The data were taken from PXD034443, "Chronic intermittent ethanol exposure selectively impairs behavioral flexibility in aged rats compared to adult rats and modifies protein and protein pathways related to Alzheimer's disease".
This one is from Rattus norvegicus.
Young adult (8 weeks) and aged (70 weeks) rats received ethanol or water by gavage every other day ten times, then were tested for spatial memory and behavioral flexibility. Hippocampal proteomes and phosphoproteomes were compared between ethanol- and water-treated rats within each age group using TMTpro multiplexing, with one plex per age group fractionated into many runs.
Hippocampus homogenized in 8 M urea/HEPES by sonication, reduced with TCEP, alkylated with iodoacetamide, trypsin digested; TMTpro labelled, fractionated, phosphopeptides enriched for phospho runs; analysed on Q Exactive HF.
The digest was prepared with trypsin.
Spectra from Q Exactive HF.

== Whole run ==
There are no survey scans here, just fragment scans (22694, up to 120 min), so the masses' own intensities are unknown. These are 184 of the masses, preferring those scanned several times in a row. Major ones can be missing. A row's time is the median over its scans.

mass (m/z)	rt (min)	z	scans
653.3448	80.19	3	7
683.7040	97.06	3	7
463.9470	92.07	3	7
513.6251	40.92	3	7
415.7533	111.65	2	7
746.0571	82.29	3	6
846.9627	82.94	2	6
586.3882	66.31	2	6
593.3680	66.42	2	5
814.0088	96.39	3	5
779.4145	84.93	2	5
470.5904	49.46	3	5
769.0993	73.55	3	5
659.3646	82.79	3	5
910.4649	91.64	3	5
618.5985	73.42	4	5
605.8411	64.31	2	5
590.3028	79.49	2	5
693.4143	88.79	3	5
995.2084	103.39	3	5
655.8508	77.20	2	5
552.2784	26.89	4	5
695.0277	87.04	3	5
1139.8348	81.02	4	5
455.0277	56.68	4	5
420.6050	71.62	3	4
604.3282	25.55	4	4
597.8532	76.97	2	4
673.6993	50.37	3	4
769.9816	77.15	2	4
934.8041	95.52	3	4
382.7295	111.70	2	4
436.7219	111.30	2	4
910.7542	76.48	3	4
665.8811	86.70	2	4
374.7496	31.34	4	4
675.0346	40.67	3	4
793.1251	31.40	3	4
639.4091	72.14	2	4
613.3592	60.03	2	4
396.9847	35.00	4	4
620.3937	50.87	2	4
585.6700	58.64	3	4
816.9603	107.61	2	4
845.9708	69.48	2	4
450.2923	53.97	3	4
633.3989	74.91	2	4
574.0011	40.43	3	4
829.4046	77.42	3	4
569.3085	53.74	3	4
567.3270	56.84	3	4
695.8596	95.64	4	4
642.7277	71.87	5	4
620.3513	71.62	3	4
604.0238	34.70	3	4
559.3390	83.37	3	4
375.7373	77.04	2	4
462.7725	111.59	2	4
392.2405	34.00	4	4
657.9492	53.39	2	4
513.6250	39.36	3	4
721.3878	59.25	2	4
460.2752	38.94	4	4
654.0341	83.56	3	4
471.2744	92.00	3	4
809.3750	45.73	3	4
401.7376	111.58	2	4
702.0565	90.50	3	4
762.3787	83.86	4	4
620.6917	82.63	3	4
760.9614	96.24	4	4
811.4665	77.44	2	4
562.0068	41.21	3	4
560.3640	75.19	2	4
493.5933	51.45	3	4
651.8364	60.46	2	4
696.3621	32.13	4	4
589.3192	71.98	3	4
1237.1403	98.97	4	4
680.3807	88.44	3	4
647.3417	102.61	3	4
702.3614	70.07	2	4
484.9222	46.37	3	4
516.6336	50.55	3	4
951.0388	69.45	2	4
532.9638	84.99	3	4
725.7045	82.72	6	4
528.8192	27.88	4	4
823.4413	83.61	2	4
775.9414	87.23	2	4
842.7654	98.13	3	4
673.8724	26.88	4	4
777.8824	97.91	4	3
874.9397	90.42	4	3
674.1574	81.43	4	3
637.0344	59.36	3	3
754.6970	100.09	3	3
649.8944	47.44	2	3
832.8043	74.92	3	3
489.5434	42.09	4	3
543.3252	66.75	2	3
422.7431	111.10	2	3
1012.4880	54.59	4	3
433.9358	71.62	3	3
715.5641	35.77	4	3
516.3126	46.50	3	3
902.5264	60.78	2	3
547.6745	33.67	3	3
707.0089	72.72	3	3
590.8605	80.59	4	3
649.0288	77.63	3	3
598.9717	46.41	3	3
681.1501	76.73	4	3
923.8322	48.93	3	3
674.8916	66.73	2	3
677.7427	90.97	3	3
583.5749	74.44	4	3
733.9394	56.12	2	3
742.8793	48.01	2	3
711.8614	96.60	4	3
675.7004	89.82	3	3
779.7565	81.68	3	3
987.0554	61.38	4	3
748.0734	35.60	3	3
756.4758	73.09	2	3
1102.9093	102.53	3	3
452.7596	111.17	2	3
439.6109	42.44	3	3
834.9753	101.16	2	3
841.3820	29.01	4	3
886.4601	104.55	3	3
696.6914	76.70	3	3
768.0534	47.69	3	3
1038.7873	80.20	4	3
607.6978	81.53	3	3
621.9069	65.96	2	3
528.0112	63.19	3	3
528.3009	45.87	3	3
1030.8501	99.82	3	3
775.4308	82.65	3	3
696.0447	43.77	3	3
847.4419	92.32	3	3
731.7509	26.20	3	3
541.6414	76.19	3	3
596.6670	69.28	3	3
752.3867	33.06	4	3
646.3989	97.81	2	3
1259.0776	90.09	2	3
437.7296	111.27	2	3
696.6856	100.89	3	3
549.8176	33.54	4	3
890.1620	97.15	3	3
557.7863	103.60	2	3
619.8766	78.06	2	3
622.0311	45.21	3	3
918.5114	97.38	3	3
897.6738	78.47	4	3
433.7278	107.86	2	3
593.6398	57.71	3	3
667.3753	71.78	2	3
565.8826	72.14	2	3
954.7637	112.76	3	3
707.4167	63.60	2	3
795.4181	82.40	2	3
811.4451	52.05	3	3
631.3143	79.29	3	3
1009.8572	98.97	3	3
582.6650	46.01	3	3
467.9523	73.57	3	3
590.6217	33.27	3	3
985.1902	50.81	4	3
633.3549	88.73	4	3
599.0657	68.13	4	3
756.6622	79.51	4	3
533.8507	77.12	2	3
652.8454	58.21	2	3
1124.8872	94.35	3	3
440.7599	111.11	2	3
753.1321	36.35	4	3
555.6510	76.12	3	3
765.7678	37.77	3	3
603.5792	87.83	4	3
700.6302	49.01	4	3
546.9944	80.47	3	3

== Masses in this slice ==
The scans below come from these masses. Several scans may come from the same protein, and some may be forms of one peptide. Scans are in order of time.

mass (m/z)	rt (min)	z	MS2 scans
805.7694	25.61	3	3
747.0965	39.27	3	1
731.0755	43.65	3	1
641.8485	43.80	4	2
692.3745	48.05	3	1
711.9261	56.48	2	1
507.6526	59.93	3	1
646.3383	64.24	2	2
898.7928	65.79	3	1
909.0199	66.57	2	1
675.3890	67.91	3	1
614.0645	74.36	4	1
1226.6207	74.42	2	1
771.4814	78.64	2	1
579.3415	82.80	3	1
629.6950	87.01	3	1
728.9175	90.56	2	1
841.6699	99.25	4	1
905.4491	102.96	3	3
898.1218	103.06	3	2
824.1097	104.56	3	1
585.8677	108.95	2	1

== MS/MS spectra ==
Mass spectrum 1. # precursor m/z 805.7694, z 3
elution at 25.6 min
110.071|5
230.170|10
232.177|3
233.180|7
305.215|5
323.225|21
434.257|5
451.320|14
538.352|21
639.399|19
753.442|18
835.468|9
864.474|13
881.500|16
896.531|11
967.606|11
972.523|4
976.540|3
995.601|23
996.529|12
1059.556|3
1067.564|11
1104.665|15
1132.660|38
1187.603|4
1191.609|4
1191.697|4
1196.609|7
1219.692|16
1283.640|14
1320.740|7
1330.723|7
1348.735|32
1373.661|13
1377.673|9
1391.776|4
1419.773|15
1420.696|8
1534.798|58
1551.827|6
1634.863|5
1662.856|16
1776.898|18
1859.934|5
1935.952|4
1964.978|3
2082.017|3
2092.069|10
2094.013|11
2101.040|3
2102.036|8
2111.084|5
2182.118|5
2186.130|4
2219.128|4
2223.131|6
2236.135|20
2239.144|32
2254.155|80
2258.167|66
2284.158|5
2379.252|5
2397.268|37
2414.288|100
Top candidate: (tmtpro)-EELSTGGLC(cam)PLVESTSK(tmtpro), probability 90%
Protein: CRACD like (Cracdl, A0A8I6AQQ3)
Fragment annotation: y1 = 451.320, y2 = 538.352, y3 = 639.399, y12 = 1551.827, b1 = 434.257, b14 = 1776.898, b16 = 1964.978, y10-H2O = 1419.773, y12-NH3 = 1534.798, y13-H2O = 1634.863, b15-H2O = 1859.934, cleaved tag = 305.215

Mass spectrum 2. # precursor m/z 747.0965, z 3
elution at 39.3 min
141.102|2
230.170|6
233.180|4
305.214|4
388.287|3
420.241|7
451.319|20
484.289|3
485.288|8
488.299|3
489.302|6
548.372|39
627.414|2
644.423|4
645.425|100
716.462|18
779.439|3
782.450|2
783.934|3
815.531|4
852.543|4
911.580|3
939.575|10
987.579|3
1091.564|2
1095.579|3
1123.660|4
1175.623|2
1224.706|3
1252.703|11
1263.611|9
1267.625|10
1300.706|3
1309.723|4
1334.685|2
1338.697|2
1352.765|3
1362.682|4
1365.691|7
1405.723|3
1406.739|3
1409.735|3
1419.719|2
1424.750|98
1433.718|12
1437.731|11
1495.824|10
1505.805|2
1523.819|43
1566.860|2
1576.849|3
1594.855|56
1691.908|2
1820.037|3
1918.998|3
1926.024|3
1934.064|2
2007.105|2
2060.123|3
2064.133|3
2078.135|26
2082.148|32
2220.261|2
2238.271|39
Top candidate: (tmtpro)-DK(tmtpro)SPSEGDVAPPK(tmtpro), probability 99%
Protein: CRACD like (Cracdl, A0A8I6AQQ3)
Fragment annotation: y1 = 451.319, y2 = 548.372, y3 = 645.425, y4 = 716.462, y5 = 815.531, y7 = 987.579, y10 = 1300.706, y12 = 1820.037, b1 = 420.241, b2 = 852.543, b3 = 939.575, b5 = 1123.660, b6 = 1252.703, b7 = 1309.723, b8 = 1424.750, b9 = 1523.819, b10 = 1594.855, b11 = 1691.908, y3-H2O = 627.414, y7-H2O++ = 485.288, b8-H2O = 1406.739, b9-H2O = 1505.805, b10-H2O = 1576.849, a3 = 911.580, a6 = 1224.706, a9 = 1495.824, a10 = 1566.860, cleaved tag = 305.214

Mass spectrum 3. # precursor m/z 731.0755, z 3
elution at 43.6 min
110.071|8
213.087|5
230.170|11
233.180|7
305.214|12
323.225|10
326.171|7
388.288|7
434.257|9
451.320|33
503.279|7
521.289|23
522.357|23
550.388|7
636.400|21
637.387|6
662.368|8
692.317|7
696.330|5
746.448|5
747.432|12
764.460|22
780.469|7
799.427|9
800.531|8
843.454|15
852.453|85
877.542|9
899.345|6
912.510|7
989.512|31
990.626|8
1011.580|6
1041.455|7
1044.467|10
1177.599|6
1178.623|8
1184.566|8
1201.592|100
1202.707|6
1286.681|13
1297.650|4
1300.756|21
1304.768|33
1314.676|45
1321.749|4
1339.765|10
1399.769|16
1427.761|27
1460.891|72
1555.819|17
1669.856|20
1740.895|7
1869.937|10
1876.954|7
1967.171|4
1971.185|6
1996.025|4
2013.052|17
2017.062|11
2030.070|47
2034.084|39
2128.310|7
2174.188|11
Top candidate: (tmtpro)-FREDHPDLIQNAK(tmtpro), probability 99%
Protein: Nucleolar transcription factor 1 (Ubtf, P25977)
Fragment annotation: y1 = 451.320, y2 = 522.357, y3 = 636.400, y4 = 764.460, y5 = 877.542, y6 = 990.626, y8 = 1202.707, y9 = 1339.765, b4 = 852.453, b5 = 989.512, b7 = 1201.592, b8 = 1314.676, b9 = 1427.761, b10 = 1555.819, b11 = 1669.856, b12 = 1740.895, y4-H2O = 746.448, y4-NH3 = 747.432, y9-H2O = 1321.749, b7-NH3 = 1184.566, b8-NH3 = 1297.650, a8 = 1286.681, a9 = 1399.769, int. PD = 213.087, int. PDL = 326.171, imm(H) = 110.071, cleaved tag = 305.214

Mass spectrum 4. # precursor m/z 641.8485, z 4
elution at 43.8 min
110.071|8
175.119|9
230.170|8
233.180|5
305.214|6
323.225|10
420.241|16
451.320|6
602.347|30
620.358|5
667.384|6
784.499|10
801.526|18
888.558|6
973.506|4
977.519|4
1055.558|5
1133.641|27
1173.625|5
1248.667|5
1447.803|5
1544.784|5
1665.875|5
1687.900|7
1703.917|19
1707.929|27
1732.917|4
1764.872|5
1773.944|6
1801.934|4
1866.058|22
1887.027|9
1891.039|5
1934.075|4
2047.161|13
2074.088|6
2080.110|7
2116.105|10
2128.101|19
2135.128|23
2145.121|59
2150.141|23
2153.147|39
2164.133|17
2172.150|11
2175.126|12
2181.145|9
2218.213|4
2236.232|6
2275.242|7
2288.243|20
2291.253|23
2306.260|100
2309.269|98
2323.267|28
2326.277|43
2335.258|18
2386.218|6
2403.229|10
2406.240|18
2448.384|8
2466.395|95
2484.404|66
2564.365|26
Top candidate: (tmtpro)-DISPS(ph)K(tmtpro)DNMSPPK(tmtpro)R, probability 50%; (tmtpro)-DIS(ph)PSK(tmtpro)DNMSPPK(tmtpro)R, probability 40%
The site of the modification is ambiguous.
Protein: CRACD like (Cracdl, A0A8I6AQQ3)
Fragment annotation for the leading candidate: y1 = 175.119, y4 = 801.526, y5 = 888.558, y7 = 1133.641, y8 = 1248.667, y13 = 2145.121, b1 = 420.241, b3 = 620.358, y4-NH3 = 784.499, y12-H3PO4 = 1934.075, y13-H3PO4 = 2047.161, y13-NH3 = 2128.101, b3-H2O = 602.347, b7-H3PO4++ = 667.384, b8-H3PO4 = 1447.803, b10-H3PO4 = 1665.875, precursor = 2564.365, cleaved tag = 305.214

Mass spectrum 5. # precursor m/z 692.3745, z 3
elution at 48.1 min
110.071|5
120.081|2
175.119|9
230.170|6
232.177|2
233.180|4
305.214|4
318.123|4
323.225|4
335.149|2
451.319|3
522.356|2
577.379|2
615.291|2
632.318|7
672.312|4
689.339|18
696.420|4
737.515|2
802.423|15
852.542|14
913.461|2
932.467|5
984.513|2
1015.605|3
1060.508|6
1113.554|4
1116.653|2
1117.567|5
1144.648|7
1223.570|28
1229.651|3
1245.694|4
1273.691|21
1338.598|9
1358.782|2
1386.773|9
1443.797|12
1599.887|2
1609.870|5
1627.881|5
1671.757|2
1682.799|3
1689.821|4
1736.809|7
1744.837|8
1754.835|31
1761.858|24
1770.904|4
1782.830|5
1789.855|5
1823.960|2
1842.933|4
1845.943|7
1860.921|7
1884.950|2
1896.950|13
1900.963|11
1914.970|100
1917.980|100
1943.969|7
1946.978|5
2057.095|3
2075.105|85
Top candidate: (tmtpro)-K(tmtpro)DYEEIGPSIC(cam)R, probability 99%
Protein: Actin-related protein 3 (Actr3, Q4V7C7)
Fragment annotation: y1 = 175.119, y2 = 335.149, y5 = 632.318, y6 = 689.339, y7 = 802.423, y9 = 1060.508, y10 = 1223.570, y11 = 1338.598, b1 = 737.515, b2 = 852.542, b3 = 1015.605, b4 = 1144.648, b5 = 1273.691, b6 = 1386.773, b7 = 1443.797, b9 = 1627.881, y2-NH3 = 318.123, y5-NH3 = 615.291, y6-NH3 = 672.312, y8-H2O = 913.461, b9-H2O = 1609.870, a4 = 1116.653, a5 = 1245.694, a6 = 1358.782, a9 = 1599.887, precursor = 2075.105, cleaved tag = 305.214

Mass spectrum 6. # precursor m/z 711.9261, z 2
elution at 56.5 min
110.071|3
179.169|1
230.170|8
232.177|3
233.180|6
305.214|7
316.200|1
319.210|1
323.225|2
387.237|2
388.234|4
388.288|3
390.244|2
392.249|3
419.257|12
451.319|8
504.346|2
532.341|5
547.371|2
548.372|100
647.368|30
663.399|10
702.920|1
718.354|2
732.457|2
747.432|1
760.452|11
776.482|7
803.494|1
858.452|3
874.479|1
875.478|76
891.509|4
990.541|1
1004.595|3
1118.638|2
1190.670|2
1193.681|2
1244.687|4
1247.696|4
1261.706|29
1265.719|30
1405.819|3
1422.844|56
Top candidate: (tmtpro)-NLDIDPK(tmtpro), probability 99%
Protein: La ribonucleoprotein 1, translational regulator (Larp1, A0A8I6GJC3)
Fragment annotation: y1 = 451.319, y2 = 548.372, y3 = 663.399, y4 = 776.482, y5 = 891.509, y6 = 1004.595, b1 = 419.257, b2 = 532.341, b3 = 647.368, b4 = 760.452, b5 = 875.478, y5-NH3 = 874.479, b5-NH3 = 858.452, a2 = 504.346, a4 = 732.457, precursor-H2O++ = 702.920, precursor = 1422.844, cleaved tag = 305.214

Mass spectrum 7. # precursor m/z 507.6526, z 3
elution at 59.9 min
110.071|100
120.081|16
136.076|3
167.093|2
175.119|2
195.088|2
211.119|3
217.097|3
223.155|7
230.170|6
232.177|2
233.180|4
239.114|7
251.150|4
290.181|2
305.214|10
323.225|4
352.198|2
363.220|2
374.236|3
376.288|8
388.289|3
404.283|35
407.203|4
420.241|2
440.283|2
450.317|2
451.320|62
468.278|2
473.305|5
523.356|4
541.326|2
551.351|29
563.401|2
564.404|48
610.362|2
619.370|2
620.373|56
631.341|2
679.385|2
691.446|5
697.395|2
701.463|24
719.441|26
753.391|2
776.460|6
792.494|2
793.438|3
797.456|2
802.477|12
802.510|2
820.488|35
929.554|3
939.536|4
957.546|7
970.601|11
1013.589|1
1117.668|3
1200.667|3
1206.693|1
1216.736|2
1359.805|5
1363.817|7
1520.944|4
Top candidate: (tmtpro)-VFS(-h2o)VTHIK(tmtpro), probability 90%
Protein: Synaptic vesicle glycoprotein 2A (Sv2a, Q02563)
Fragment annotation: y1 = 451.320, y2 = 564.404, y3 = 701.463, y4 = 802.510, y6 = 970.601, y7 = 1117.668, b1 = 404.283, b2 = 551.351, b3 = 620.373, b4 = 719.441, b5 = 820.488, b6 = 957.546, b5-H2O = 802.477, b6-H2O = 939.536, a1 = 376.288, a2 = 523.356, a4 = 691.446, a5 = 792.494, a6 = 929.554, precursor = 1520.944, int. TH-CO = 211.119, int. FS(-h2o) = 217.097, int. HI-CO = 223.155, int. TH = 239.114, int. HI = 251.150, int. THI = 352.198, int. S(-h2o)VTH = 407.203, imm(H) = 110.071, imm(F) = 120.081, cleaved tag = 305.214

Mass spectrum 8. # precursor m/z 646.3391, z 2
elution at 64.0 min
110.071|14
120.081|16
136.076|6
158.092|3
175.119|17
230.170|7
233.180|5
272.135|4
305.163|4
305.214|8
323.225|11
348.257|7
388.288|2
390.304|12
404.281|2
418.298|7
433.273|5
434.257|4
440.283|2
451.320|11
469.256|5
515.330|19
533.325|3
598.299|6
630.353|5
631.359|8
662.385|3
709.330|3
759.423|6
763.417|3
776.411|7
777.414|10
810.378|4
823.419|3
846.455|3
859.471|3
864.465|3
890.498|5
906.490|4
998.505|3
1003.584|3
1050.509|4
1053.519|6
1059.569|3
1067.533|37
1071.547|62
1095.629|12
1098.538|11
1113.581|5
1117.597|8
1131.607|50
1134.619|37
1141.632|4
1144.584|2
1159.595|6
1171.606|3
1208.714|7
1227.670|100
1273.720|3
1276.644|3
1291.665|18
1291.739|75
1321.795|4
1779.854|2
Top candidate: (tmtpro)-IM(ox)EEFFR, probability 50%; (tmtpro)-LM(ox)EEFFR, probability 40%
I/L variants: identical fragment masses.
Protein: 3',5'-cyclic-AMP phosphodiesterase 4D (Pde4d, P14270) (or a close relative)
Fragment annotation for the leading candidate: y1 = 175.119, y3 = 469.256, y4 = 598.299, b1 = 418.298, b4 = 823.419, y1-NH3 = 158.092, y2-NH3 = 305.163, y5-H2O = 709.330, y6-CH4SO = 810.378, b4-CH4SO = 759.423, b5-CH4SO = 906.490, a1 = 390.304, precursor = 1291.665, imm(F) = 120.081, cleaved tag = 305.214

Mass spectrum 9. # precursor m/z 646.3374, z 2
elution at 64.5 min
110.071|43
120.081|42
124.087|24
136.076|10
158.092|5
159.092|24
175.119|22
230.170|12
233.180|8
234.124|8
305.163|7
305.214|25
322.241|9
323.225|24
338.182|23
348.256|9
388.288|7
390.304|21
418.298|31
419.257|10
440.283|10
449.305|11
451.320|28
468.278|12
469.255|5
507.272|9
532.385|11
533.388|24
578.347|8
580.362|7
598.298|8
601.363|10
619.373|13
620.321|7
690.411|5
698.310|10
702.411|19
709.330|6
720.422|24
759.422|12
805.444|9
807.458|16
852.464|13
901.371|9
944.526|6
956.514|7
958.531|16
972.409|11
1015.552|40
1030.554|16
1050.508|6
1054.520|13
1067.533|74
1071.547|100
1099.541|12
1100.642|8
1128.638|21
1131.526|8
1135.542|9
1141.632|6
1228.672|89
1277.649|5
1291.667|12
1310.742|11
Top candidate: (tmtpro)-IM(ox)EEFFR, probability 50%; (tmtpro)-LM(ox)EEFFR, probability 40%
I/L variants: identical fragment masses.
Protein: 3',5'-cyclic-AMP phosphodiesterase 4D (Pde4d, P14270) (or a close relative)
Fragment annotation for the leading candidate: y1 = 175.119, y3 = 469.255, y4 = 598.298, b1 = 418.298, y1-NH3 = 158.092, y2-NH3 = 305.163, y5-H2O = 709.330, b4-CH4SO = 759.422, b6-H2O = 1099.541, a1 = 390.304, precursor = 1291.667, imm(F) = 120.081, cleaved tag = 305.214

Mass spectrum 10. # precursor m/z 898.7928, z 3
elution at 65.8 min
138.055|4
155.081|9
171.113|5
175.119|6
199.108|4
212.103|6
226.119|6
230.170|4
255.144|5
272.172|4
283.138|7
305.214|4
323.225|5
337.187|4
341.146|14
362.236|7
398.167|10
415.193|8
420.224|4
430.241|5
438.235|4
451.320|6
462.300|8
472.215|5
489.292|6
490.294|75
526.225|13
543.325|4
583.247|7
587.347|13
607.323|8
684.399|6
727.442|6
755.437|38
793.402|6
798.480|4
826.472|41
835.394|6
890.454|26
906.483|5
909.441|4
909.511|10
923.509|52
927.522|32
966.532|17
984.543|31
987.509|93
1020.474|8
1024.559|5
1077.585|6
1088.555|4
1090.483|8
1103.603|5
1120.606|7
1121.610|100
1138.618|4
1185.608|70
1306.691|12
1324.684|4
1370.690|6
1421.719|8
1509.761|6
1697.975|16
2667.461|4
Top candidate: (tmtpro)-GQPPAATGPGADGQPTPPWITM(ox)AR, probability 99%
Protein: CRACD like (Cracdl, A0A8I6AQQ3)
Fragment annotation: y1 = 175.119, y5 = 607.323, y6 = 793.402, y7 = 890.454, y8 = 987.509, y9 = 1088.555, y10 = 1185.608, y12 = 1370.690, b1 = 362.236, b2 = 490.294, b3 = 587.347, b4 = 684.399, b5 = 755.437, b6 = 826.472, b7 = 927.522, b8 = 984.543, b10 = 1138.618, b12 = 1324.684, b14 = 1509.761, y4-CH4SO = 430.241, y5-CH4SO = 543.325, y8-CH4SO = 923.509, y9-CH4SO = 1024.559, y10-CH4SO = 1121.610, y12-CH4SO = 1306.691, y13-CH4SO = 1421.719, b7-H2O = 909.511, b8-H2O = 966.532, b10-H2O = 1120.606, a2 = 462.300, a5 = 727.442, a6 = 798.480, int. GP = 155.081, int. PT-CO = 171.113, int. PT = 199.108, int. GPG = 212.103, int. QP = 226.119, int. GQP = 283.138, int. PPAA = 337.187, int. PGAD = 341.146, int. DGQP = 398.167, int. PPAAT = 438.235, int. PGADGQ = 526.225, cleaved tag = 305.214

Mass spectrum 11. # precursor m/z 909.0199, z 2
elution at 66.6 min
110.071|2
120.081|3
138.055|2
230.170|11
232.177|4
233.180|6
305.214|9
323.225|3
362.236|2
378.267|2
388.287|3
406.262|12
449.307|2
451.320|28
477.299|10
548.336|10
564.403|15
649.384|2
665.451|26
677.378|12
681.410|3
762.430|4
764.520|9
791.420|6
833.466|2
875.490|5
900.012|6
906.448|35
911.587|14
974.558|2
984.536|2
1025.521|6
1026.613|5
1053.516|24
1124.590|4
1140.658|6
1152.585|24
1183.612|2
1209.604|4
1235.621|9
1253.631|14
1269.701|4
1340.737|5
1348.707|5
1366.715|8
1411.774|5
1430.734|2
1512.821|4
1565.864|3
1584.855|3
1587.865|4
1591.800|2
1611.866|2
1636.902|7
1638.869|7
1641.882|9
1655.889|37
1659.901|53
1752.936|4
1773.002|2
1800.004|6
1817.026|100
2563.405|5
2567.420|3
Top candidate: (tmtpro)-TAAENDFVTLK(tmtpro), probability 99%
Protein: Keratin, type II cytoskeletal 2 epidermal (KRT2, P35908, Homo sapiens) (or a close relative), a common contaminant
Fragment annotation: y1 = 451.320, y2 = 564.403, y3 = 665.451, y4 = 764.520, y5 = 911.587, y6 = 1026.613, y7 = 1140.658, y8 = 1269.701, y9 = 1340.737, y10 = 1411.774, b1 = 406.262, b2 = 477.299, b3 = 548.336, b4 = 677.378, b5 = 791.420, b6 = 906.448, b7 = 1053.516, b8 = 1152.585, b9 = 1253.631, b10 = 1366.715, b9-H2O = 1235.621, b10-H2O = 1348.707, a1 = 378.267, a2 = 449.307, a4 = 649.384, a7 = 1025.521, a8 = 1124.590, precursor-H2O++ = 900.012, precursor = 1817.026, imm(F) = 120.081, cleaved tag = 305.214

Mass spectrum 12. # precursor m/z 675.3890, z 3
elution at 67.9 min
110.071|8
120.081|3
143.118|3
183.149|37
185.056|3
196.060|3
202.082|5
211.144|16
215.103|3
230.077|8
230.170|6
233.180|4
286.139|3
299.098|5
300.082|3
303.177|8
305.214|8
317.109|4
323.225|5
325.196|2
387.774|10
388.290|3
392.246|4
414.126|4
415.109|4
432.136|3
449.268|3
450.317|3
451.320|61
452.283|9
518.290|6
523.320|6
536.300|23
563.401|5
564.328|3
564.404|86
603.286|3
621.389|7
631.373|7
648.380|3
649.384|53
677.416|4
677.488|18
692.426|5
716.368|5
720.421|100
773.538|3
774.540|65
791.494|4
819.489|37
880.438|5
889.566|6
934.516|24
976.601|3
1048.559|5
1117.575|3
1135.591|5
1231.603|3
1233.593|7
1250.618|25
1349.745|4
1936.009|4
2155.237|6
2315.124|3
Top candidate: (tmtpro)-SGSLAVDNSDPILK(tmtpro), probability 99%
Protein: Glycogen debranching enzyme (Agl, A6HVA9)
Fragment annotation: y1 = 451.320, y2 = 564.404, y3 = 677.488, y4 = 774.540, y4++ = 387.774, y5 = 889.566, y6 = 976.601, b1 = 392.246, b2 = 449.268, b3 = 536.300, b4 = 649.384, b5 = 720.421, b6 = 819.489, b7 = 934.516, b8 = 1048.559, b9 = 1135.591, b10 = 1250.618, b3-H2O = 518.290, b4-H2O = 631.373, b9-H2O = 1117.575, b10-NH3 = 1233.593, a4 = 621.389, a5 = 692.426, a6 = 791.494, int. PI-CO = 183.149, int. NS = 202.082, int. PI = 211.144, int. VD = 215.103, int. DN = 230.077, int. AVD = 286.139, int. DNS-H2O = 299.098, int. DNS = 317.109, int. DNSD = 432.136, cleaved tag = 305.214

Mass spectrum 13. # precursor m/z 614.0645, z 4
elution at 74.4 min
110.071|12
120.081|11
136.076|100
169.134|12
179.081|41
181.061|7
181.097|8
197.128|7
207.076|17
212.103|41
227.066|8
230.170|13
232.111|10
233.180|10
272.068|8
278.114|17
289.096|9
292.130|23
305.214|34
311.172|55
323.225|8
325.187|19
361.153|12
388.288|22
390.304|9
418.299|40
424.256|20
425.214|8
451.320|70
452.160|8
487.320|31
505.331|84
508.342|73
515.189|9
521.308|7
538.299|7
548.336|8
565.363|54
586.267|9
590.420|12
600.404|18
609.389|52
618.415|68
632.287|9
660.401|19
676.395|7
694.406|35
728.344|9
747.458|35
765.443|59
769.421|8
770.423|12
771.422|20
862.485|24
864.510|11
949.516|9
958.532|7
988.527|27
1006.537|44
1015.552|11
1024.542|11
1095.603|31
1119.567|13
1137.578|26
Top candidate: (tmtpro)-LSLEDSGMYQC(cam)VAENK(tmtpro) selected as M+1, probability 99%
Protein: Contactin-2 (Cntn2, P22063)
Fragment annotation: y1 = 451.320, y2 = 565.363, y3 = 694.406, y4 = 765.443, y5 = 864.510, y6 = 1024.542, b1 = 418.299, b2 = 505.331, b3 = 618.415, b4 = 747.458, b5 = 862.485, b6 = 949.516, b7 = 1006.537, b8 = 1137.578, y2-NH3 = 548.336, y3-H2O = 676.395, b2-H2O = 487.320, b3-H2O = 600.404, b7-H2O = 988.527, b8-H2O = 1119.567, a1 = 390.304, a3 = 590.420, int. QC(cam) = 289.096, int. YQ = 292.130, int. YQC(cam) = 452.160, imm(Y) = 136.076, cleaved tag = 305.214

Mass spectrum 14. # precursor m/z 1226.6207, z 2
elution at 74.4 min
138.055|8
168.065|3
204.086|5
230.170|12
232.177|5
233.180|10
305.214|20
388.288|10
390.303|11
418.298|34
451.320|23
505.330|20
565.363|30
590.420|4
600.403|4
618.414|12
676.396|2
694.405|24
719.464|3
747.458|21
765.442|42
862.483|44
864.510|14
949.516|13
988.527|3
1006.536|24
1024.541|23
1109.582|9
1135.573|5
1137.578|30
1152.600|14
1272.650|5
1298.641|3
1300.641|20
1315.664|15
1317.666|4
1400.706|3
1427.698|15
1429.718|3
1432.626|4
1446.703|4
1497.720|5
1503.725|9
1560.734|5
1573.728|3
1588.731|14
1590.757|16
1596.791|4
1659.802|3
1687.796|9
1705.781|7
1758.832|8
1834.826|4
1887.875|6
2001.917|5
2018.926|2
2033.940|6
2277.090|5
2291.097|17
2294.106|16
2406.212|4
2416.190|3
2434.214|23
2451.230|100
Top candidate: (tmtpro)-LSLEDSGMYQC(cam)VAENK(tmtpro), probability 99%
Protein: Contactin-2 (Cntn2, P22063)
Fragment annotation: y1 = 451.320, y2 = 565.363, y3 = 694.405, y4 = 765.442, y5 = 864.510, y6 = 1024.541, y7 = 1152.600, y8 = 1315.664, y9 = 1446.703, y10 = 1503.725, y11 = 1590.757, y12 = 1705.781, y13 = 1834.826, b1 = 418.298, b2 = 505.330, b3 = 618.414, b4 = 747.458, b5 = 862.483, b6 = 949.516, b7 = 1006.536, b8 = 1137.578, b9 = 1300.641, b11 = 1588.731, b12 = 1687.796, b13 = 1758.832, b14 = 1887.875, b15 = 2001.917, y3-H2O = 676.396, y7-NH3 = 1135.573, y8-NH3 = 1298.641, y11-NH3 = 1573.728, b3-H2O = 600.403, b7-H2O = 988.527, a1 = 390.303, a3 = 590.420, a4 = 719.464, a8 = 1109.582, a9 = 1272.650, a11 = 1560.734, a12 = 1659.802, cleaved tag = 305.214

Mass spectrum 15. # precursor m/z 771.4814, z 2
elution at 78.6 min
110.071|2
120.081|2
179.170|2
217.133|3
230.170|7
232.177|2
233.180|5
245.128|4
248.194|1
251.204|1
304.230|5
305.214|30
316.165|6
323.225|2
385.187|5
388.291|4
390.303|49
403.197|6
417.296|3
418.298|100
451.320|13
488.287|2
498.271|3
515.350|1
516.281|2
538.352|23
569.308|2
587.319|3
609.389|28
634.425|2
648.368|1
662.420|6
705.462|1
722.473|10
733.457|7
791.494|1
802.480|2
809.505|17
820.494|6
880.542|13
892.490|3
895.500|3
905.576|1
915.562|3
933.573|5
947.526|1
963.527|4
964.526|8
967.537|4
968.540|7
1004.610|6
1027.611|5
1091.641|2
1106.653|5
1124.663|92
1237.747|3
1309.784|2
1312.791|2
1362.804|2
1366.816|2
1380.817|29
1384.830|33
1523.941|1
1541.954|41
Top candidate: (tmtpro)-IPFASIASK(tmtpro), probability 99%
Protein: Glycogen debranching enzyme (Agl, A6HVA9)
Fragment annotation: y1 = 451.320, y2 = 538.352, y3 = 609.389, y4 = 722.473, y5 = 809.505, y6 = 880.542, y7 = 1027.611, y8 = 1124.663, b1 = 418.298, b2 = 515.350, b3 = 662.420, b4 = 733.457, b5 = 820.494, b6 = 933.573, b7 = 1004.610, b8 = 1091.641, y5-H2O = 791.494, y8-H2O = 1106.653, b5-H2O = 802.480, b6-H2O = 915.562, a1 = 390.303, a3 = 634.425, a4 = 705.462, a6 = 905.576, precursor = 1541.954, int. PF-CO = 217.133, int. PF = 245.128, int. PFA = 316.165, int. PFAS = 403.197, int. PFASI = 516.281, int. PFASIA = 587.319, imm(F) = 120.081, cleaved tag = 305.214

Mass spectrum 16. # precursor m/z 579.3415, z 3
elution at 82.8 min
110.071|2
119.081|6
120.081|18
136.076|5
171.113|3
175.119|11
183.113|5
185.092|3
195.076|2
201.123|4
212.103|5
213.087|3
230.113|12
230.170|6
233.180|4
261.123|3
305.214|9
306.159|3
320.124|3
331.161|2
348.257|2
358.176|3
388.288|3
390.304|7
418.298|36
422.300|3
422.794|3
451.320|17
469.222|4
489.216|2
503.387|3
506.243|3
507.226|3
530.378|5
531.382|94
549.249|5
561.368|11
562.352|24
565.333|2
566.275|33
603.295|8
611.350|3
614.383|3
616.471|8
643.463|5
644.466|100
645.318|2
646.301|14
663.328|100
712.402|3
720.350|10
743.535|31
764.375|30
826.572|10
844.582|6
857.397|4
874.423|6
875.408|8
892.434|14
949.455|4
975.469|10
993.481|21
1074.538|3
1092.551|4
Top candidate: (tmtpro)-ILIVTQTPPYMR, probability 99%
Protein: La ribonucleoprotein 1, translational regulator (Larp1, A0A8I6GJC3)
Fragment annotation: y1 = 175.119, y2 = 306.159, y3 = 469.222, y4 = 566.275, y5 = 663.328, y6 = 764.375, y7 = 892.434, y8 = 993.481, y9 = 1092.551, b1 = 418.298, b2 = 531.382, b3 = 644.466, b4 = 743.535, b5 = 844.582, y4-NH3 = 549.249, y5-NH3 = 646.301, y7-H2O = 874.423, y7-NH3 = 875.408, y8-H2O = 975.469, y9-H2O = 1074.538, b5-H2O = 826.572, a1 = 390.304, a2 = 503.387, a3 = 616.471, int. VT-H2O = 183.113, int. VT = 201.123, int. TQ-H2O = 212.103, int. TQ = 230.113, int. PY = 261.123, int. TQT = 331.161, int. PPY = 358.176, int. PPYM = 489.216, imm(Y) = 136.076, cleaved tag = 305.214

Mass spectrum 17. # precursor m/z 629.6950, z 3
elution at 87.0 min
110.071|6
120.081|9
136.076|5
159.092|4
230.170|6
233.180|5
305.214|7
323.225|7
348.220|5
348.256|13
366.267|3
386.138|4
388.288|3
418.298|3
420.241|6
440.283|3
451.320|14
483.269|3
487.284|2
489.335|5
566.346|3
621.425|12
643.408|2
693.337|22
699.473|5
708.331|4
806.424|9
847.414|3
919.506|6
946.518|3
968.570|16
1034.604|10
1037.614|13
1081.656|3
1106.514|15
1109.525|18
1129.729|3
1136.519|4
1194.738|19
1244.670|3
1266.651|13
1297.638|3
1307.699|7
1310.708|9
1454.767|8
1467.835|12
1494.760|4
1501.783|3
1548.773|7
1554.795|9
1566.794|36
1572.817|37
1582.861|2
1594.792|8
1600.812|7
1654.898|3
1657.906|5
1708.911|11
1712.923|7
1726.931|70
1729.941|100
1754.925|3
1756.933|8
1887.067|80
Top candidate: (tmtpro)-DSADLLPLDGLK(tmtpro) plus a sodium ion in place of a proton (+21.982 Da), site not determined, probability 90%
Protein: Nuclear receptor interacting protein 3 (Predicted), isoform CRA_a (Nrip3, A6I7Z1)
Fragment annotation: y1 = 451.320, y3 = 621.425, y6 = 968.570, y7 = 1081.656, y8 = 1194.738, y11 = 1467.835, b1 = 420.241, b4 = 693.337, b5 = 806.424, b6 = 919.506, b9 = 1266.651, precursor = 1887.067, cleaved tag = 305.214

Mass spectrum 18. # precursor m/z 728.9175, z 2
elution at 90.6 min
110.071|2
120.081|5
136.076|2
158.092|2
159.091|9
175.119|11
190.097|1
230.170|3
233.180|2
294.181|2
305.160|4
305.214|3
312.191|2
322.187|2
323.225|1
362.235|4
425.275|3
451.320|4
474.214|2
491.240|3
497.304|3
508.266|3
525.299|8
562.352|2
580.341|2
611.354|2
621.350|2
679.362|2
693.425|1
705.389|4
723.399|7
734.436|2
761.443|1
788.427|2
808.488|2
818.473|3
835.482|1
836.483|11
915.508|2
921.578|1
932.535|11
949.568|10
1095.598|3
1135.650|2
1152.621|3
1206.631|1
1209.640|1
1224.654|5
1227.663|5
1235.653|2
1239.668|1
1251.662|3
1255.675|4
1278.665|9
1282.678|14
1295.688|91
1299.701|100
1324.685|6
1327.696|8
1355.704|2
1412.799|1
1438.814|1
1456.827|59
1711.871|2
Top candidate: (tmtpro)-GYPTLLWFR, probability 99%
Protein: protein disulfide-isomerase (Txndc5, A0ABK0M279)
Fragment annotation: y1 = 175.119, y2 = 322.187, y3 = 508.266, y4 = 621.350, y5 = 734.436, y6 = 835.482, y7 = 932.535, y8 = 1095.598, b1 = 362.235, b2 = 525.299, b4 = 723.399, b5 = 836.483, b6 = 949.568, b7 = 1135.650, y1-NH3 = 158.092, y2-NH3 = 305.160, y3-NH3 = 491.240, y7-NH3 = 915.508, b4-H2O = 705.389, b5-H2O = 818.473, a2 = 497.304, a5 = 808.488, a6 = 921.578, precursor = 1456.827, int. PTL-H2O = 294.181, int. PTL = 312.191, int. PTLL = 425.275, int. PTLLW = 611.354, imm(F) = 120.081, imm(Y) = 136.076, imm(W) = 159.091, cleaved tag = 305.214

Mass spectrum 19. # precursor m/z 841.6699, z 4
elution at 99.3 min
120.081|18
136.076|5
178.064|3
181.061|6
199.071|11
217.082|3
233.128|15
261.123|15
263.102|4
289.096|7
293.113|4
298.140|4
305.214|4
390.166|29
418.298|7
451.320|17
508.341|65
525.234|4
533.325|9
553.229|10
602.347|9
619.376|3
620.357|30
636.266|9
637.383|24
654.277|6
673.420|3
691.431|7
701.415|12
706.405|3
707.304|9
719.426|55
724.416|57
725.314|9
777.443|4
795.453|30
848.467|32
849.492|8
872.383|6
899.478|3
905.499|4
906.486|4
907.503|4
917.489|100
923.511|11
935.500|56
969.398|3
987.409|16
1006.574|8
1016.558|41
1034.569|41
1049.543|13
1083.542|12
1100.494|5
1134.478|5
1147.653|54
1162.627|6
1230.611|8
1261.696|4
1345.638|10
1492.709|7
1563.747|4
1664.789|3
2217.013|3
Top candidate: (tmtpro)-LDSVESVLPYEYTAFDFC(cam)QASEGK(tmtpro), probability 99%
Protein: Transmembrane 9 superfamily member 2 (Tm9sf2, Q66HG5)
Fragment annotation: y1 = 451.320, y2 = 508.341, y3 = 637.383, y4 = 724.416, y5 = 795.453, y6 = 923.511, y7 = 1083.542, y8 = 1230.611, y9 = 1345.638, y10 = 1492.709, y11 = 1563.747, y12 = 1664.789, y16 = 2217.013, b1 = 418.298, b2 = 533.325, b3 = 620.357, b4 = 719.426, b5 = 848.467, b6 = 935.500, b7 = 1034.569, b8 = 1147.653, y3-H2O = 619.376, y4-H2O = 706.405, y5-H2O = 777.443, y6-H2O = 905.499, y6-NH3 = 906.486, y16-NH3++ = 1100.494, b3-H2O = 602.347, b4-H2O = 701.415, b6-H2O = 917.489, b7-H2O = 1016.558, a4 = 691.431, a6 = 907.503, a7 = 1006.574, int. ES-H2O = 199.071, int. ES = 217.082, int. PY-CO = 233.128, int. PY = 261.123, int. FD = 263.102, int. C(cam)Q = 289.096, int. YE = 293.113, int. PYE = 390.166, int. PYEY = 553.229, int. PYEYT = 654.277, int. PYEYTA = 725.314, imm(F) = 120.081, imm(Y) = 136.076, cleaved tag = 305.214

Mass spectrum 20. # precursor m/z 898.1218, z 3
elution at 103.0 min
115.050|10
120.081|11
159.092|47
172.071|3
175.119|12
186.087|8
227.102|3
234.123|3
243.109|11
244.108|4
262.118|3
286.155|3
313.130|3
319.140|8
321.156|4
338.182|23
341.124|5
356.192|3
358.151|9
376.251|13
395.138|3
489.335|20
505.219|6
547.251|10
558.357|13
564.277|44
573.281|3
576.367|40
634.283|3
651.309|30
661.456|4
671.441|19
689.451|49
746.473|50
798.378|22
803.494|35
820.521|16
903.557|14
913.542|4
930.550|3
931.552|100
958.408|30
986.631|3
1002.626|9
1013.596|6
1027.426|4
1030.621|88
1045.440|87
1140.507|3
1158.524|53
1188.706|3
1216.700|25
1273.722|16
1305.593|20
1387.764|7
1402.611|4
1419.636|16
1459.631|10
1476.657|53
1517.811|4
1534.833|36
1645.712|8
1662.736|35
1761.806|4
Top candidate: (tmtpro)-ALSLGGQVWGNFLSC(cam)FSPEYR, probability 99%
Protein: Synaptic vesicle glycoprotein 2A (Sv2a, Q02563)
Fragment annotation: y1 = 175.119, y2 = 338.182, y4 = 564.277, y5 = 651.309, y6 = 798.378, y7 = 958.408, y8 = 1045.440, y9 = 1158.524, y10 = 1305.593, y11 = 1419.636, y12 = 1476.657, y13 = 1662.736, y14 = 1761.806, b1 = 376.251, b2 = 489.335, b3 = 576.367, b4 = 689.451, b5 = 746.473, b6 = 803.494, b7 = 931.552, b8 = 1030.621, b9 = 1216.700, b10 = 1273.722, b11 = 1387.764, b12 = 1534.833, y2-NH3 = 321.156, y4-NH3 = 547.251, y5-NH3 = 634.283, y8-H2O = 1027.426, y9-H2O = 1140.507, y11-NH3 = 1402.611, y12-NH3 = 1459.631, y13-NH3 = 1645.712, b3-H2O = 558.357, b4-H2O = 671.441, b7-H2O = 913.542, b8-NH3 = 1013.596, b12-NH3 = 1517.811, a4 = 661.456, a7 = 903.557, a8 = 1002.626, a9 = 1188.706, int. GG = 115.050, int. GN = 172.071, int. GQ = 186.087, int. PE = 227.102, int. NF-CO = 234.123, int. GGQ = 243.109, int. WG = 244.108, int. NF = 262.118, int. VW = 286.155, int. GNF = 319.140, int. LGGQ = 356.192, int. WGN = 358.151, int. SC(cam)F = 395.138, int. WGNF = 505.219, imm(F) = 120.081, imm(W) = 159.092

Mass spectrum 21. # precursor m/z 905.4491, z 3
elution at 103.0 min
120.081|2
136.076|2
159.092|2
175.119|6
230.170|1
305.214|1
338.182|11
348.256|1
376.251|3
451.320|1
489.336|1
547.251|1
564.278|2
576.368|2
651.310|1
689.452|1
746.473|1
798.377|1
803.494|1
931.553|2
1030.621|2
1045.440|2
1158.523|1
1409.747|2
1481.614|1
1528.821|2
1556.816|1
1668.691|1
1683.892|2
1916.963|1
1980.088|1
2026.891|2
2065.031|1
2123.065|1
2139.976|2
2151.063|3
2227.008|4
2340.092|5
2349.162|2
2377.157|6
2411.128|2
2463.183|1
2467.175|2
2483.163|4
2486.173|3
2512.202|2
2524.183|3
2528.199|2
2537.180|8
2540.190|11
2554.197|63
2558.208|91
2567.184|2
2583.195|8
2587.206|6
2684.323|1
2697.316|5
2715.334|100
Top candidate: unidentified

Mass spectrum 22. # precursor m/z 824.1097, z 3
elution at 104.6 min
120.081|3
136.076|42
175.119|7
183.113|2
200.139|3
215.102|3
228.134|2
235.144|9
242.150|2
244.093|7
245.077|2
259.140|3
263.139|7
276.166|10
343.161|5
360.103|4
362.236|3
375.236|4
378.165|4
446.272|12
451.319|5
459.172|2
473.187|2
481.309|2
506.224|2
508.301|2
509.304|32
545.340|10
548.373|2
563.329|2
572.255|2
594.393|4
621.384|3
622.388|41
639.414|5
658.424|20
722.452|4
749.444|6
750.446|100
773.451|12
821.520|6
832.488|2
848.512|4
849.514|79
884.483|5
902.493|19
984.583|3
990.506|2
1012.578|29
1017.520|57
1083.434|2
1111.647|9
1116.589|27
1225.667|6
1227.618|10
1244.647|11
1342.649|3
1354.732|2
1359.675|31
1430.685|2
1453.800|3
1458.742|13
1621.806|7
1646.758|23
Top candidate: (tmtpro)-GFIQVYVDQVDEDIVAVTR, probability 99%
Protein: Glycogen debranching enzyme (Agl, A6HVA9)
Fragment annotation: y1 = 175.119, y2 = 276.166, y3 = 375.236, y4 = 446.272, y5 = 545.340, y6 = 658.424, y7 = 773.451, y8 = 902.493, y9 = 1017.520, y10 = 1116.589, y11 = 1244.647, y12 = 1359.675, y13 = 1458.742, y14 = 1621.806, b1 = 362.236, b2 = 509.304, b3 = 622.388, b4 = 750.446, b5 = 849.514, b6 = 1012.578, b7 = 1111.647, b9 = 1354.732, b10 = 1453.800, y2-NH3 = 259.140, y8-H2O = 884.483, y11-NH3 = 1227.618, y12-NH3 = 1342.649, b5-NH3 = 832.488, a2 = 481.309, a3 = 594.393, a4 = 722.452, a5 = 821.520, a6 = 984.583, int. QV-CO = 200.139, int. VD = 215.102, int. QV = 228.134, int. VY-CO = 235.144, int. IQ = 242.150, int. DQ = 244.093, int. DE = 245.077, int. VY = 263.139, int. VDQ = 343.161, int. DED = 360.103, int. YVD = 378.165, int. VDED = 459.172, int. DEDI = 473.187, int. YVDQ = 506.224, imm(F) = 120.081, imm(Y) = 136.076

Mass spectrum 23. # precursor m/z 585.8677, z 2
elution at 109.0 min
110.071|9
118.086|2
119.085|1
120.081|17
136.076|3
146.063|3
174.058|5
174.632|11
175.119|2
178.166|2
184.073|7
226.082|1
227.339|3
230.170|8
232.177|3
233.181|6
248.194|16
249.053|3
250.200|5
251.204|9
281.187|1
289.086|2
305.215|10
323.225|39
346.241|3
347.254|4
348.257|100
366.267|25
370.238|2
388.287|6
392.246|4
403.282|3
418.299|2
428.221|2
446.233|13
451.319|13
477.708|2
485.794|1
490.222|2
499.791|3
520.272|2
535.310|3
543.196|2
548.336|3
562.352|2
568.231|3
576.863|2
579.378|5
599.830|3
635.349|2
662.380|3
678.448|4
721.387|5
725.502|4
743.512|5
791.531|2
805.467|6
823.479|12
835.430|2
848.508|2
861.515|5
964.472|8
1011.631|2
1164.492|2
Top candidate: unidentified

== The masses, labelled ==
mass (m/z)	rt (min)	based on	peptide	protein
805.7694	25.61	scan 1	(tmtpro)-EELSTGGLC(cam)PLVESTSK(tmtpro)	Cracdl
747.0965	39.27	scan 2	(tmtpro)-DK(tmtpro)SPSEGDVAPPK(tmtpro)	Cracdl
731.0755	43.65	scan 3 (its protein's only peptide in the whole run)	(tmtpro)-FREDHPDLIQNAK(tmtpro)	Ubtf (rests on one peptide)
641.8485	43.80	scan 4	(tmtpro)-DISPS(ph)K(tmtpro)DNMSPPK(tmtpro)R (site uncertain)	Cracdl
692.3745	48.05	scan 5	(tmtpro)-K(tmtpro)DYEEIGPSIC(cam)R	Actr3
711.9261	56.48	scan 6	(tmtpro)-NLDIDPK(tmtpro)	Larp1
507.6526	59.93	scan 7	(tmtpro)-VFS(-h2o)VTHIK(tmtpro)	Sv2a
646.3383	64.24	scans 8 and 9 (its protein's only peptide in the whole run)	(tmtpro)-IM(ox)EEFFR (I or L uncertain)	Pde4d (or a close relative) (rests on one peptide)
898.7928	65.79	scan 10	(tmtpro)-GQPPAATGPGADGQPTPPWITM(ox)AR	Cracdl
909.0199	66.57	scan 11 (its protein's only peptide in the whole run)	(tmtpro)-TAAENDFVTLK(tmtpro)	KRT2 of Homo sapiens (or a close relative), a contaminant (rests on one peptide)
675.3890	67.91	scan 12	(tmtpro)-SGSLAVDNSDPILK(tmtpro)	Agl
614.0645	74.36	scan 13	(tmtpro)-LSLEDSGMYQC(cam)VAENK(tmtpro) selected as M+1	Cntn2
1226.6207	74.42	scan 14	(tmtpro)-LSLEDSGMYQC(cam)VAENK(tmtpro)	Cntn2
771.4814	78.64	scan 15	(tmtpro)-IPFASIASK(tmtpro)	Agl
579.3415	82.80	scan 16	(tmtpro)-ILIVTQTPPYMR	Larp1
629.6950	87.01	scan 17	(tmtpro)-DSADLLPLDGLK(tmtpro) with a sodium ion in place of a proton (+21.982 Da) (unlocalised)	Nrip3
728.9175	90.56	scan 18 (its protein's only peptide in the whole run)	(tmtpro)-GYPTLLWFR	Txndc5 (rests on one peptide)
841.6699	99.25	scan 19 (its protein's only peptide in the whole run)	(tmtpro)-LDSVESVLPYEYTAFDFC(cam)QASEGK(tmtpro)	Tm9sf2 (rests on one peptide)
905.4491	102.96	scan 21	unknown	-
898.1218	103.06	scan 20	(tmtpro)-ALSLGGQVWGNFLSC(cam)FSPEYR	Sv2a
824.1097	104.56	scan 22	(tmtpro)-GFIQVYVDQVDEDIVAVTR	Agl
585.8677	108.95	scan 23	unknown	-

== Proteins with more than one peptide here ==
- Scans 1, 2, 4 and 10: 4 peptides of CRACD like (Cracdl, A0A8I6AQQ3). These scans cover residues 404-420, 490-503, 511-523 and 1005-1028 of its 1160 residues.
- Scans 6 and 16: 2 peptides of La ribonucleoprotein 1, translational regulator (Larp1, A0A8I6GJC3). These scans cover residues 752-763 and 1113-1119 of its 1204 residues.
- Scans 7 and 20: 2 peptides of Synaptic vesicle glycoprotein 2A (Sv2a, Q02563). These scans cover residues 391-398 and 424-444 of its 742 residues.
- Scans 12, 15 and 22: 3 peptides of Glycogen debranching enzyme (Agl, A6HVA9). These scans cover residues 716-734 and 876-898 of its 1532 residues.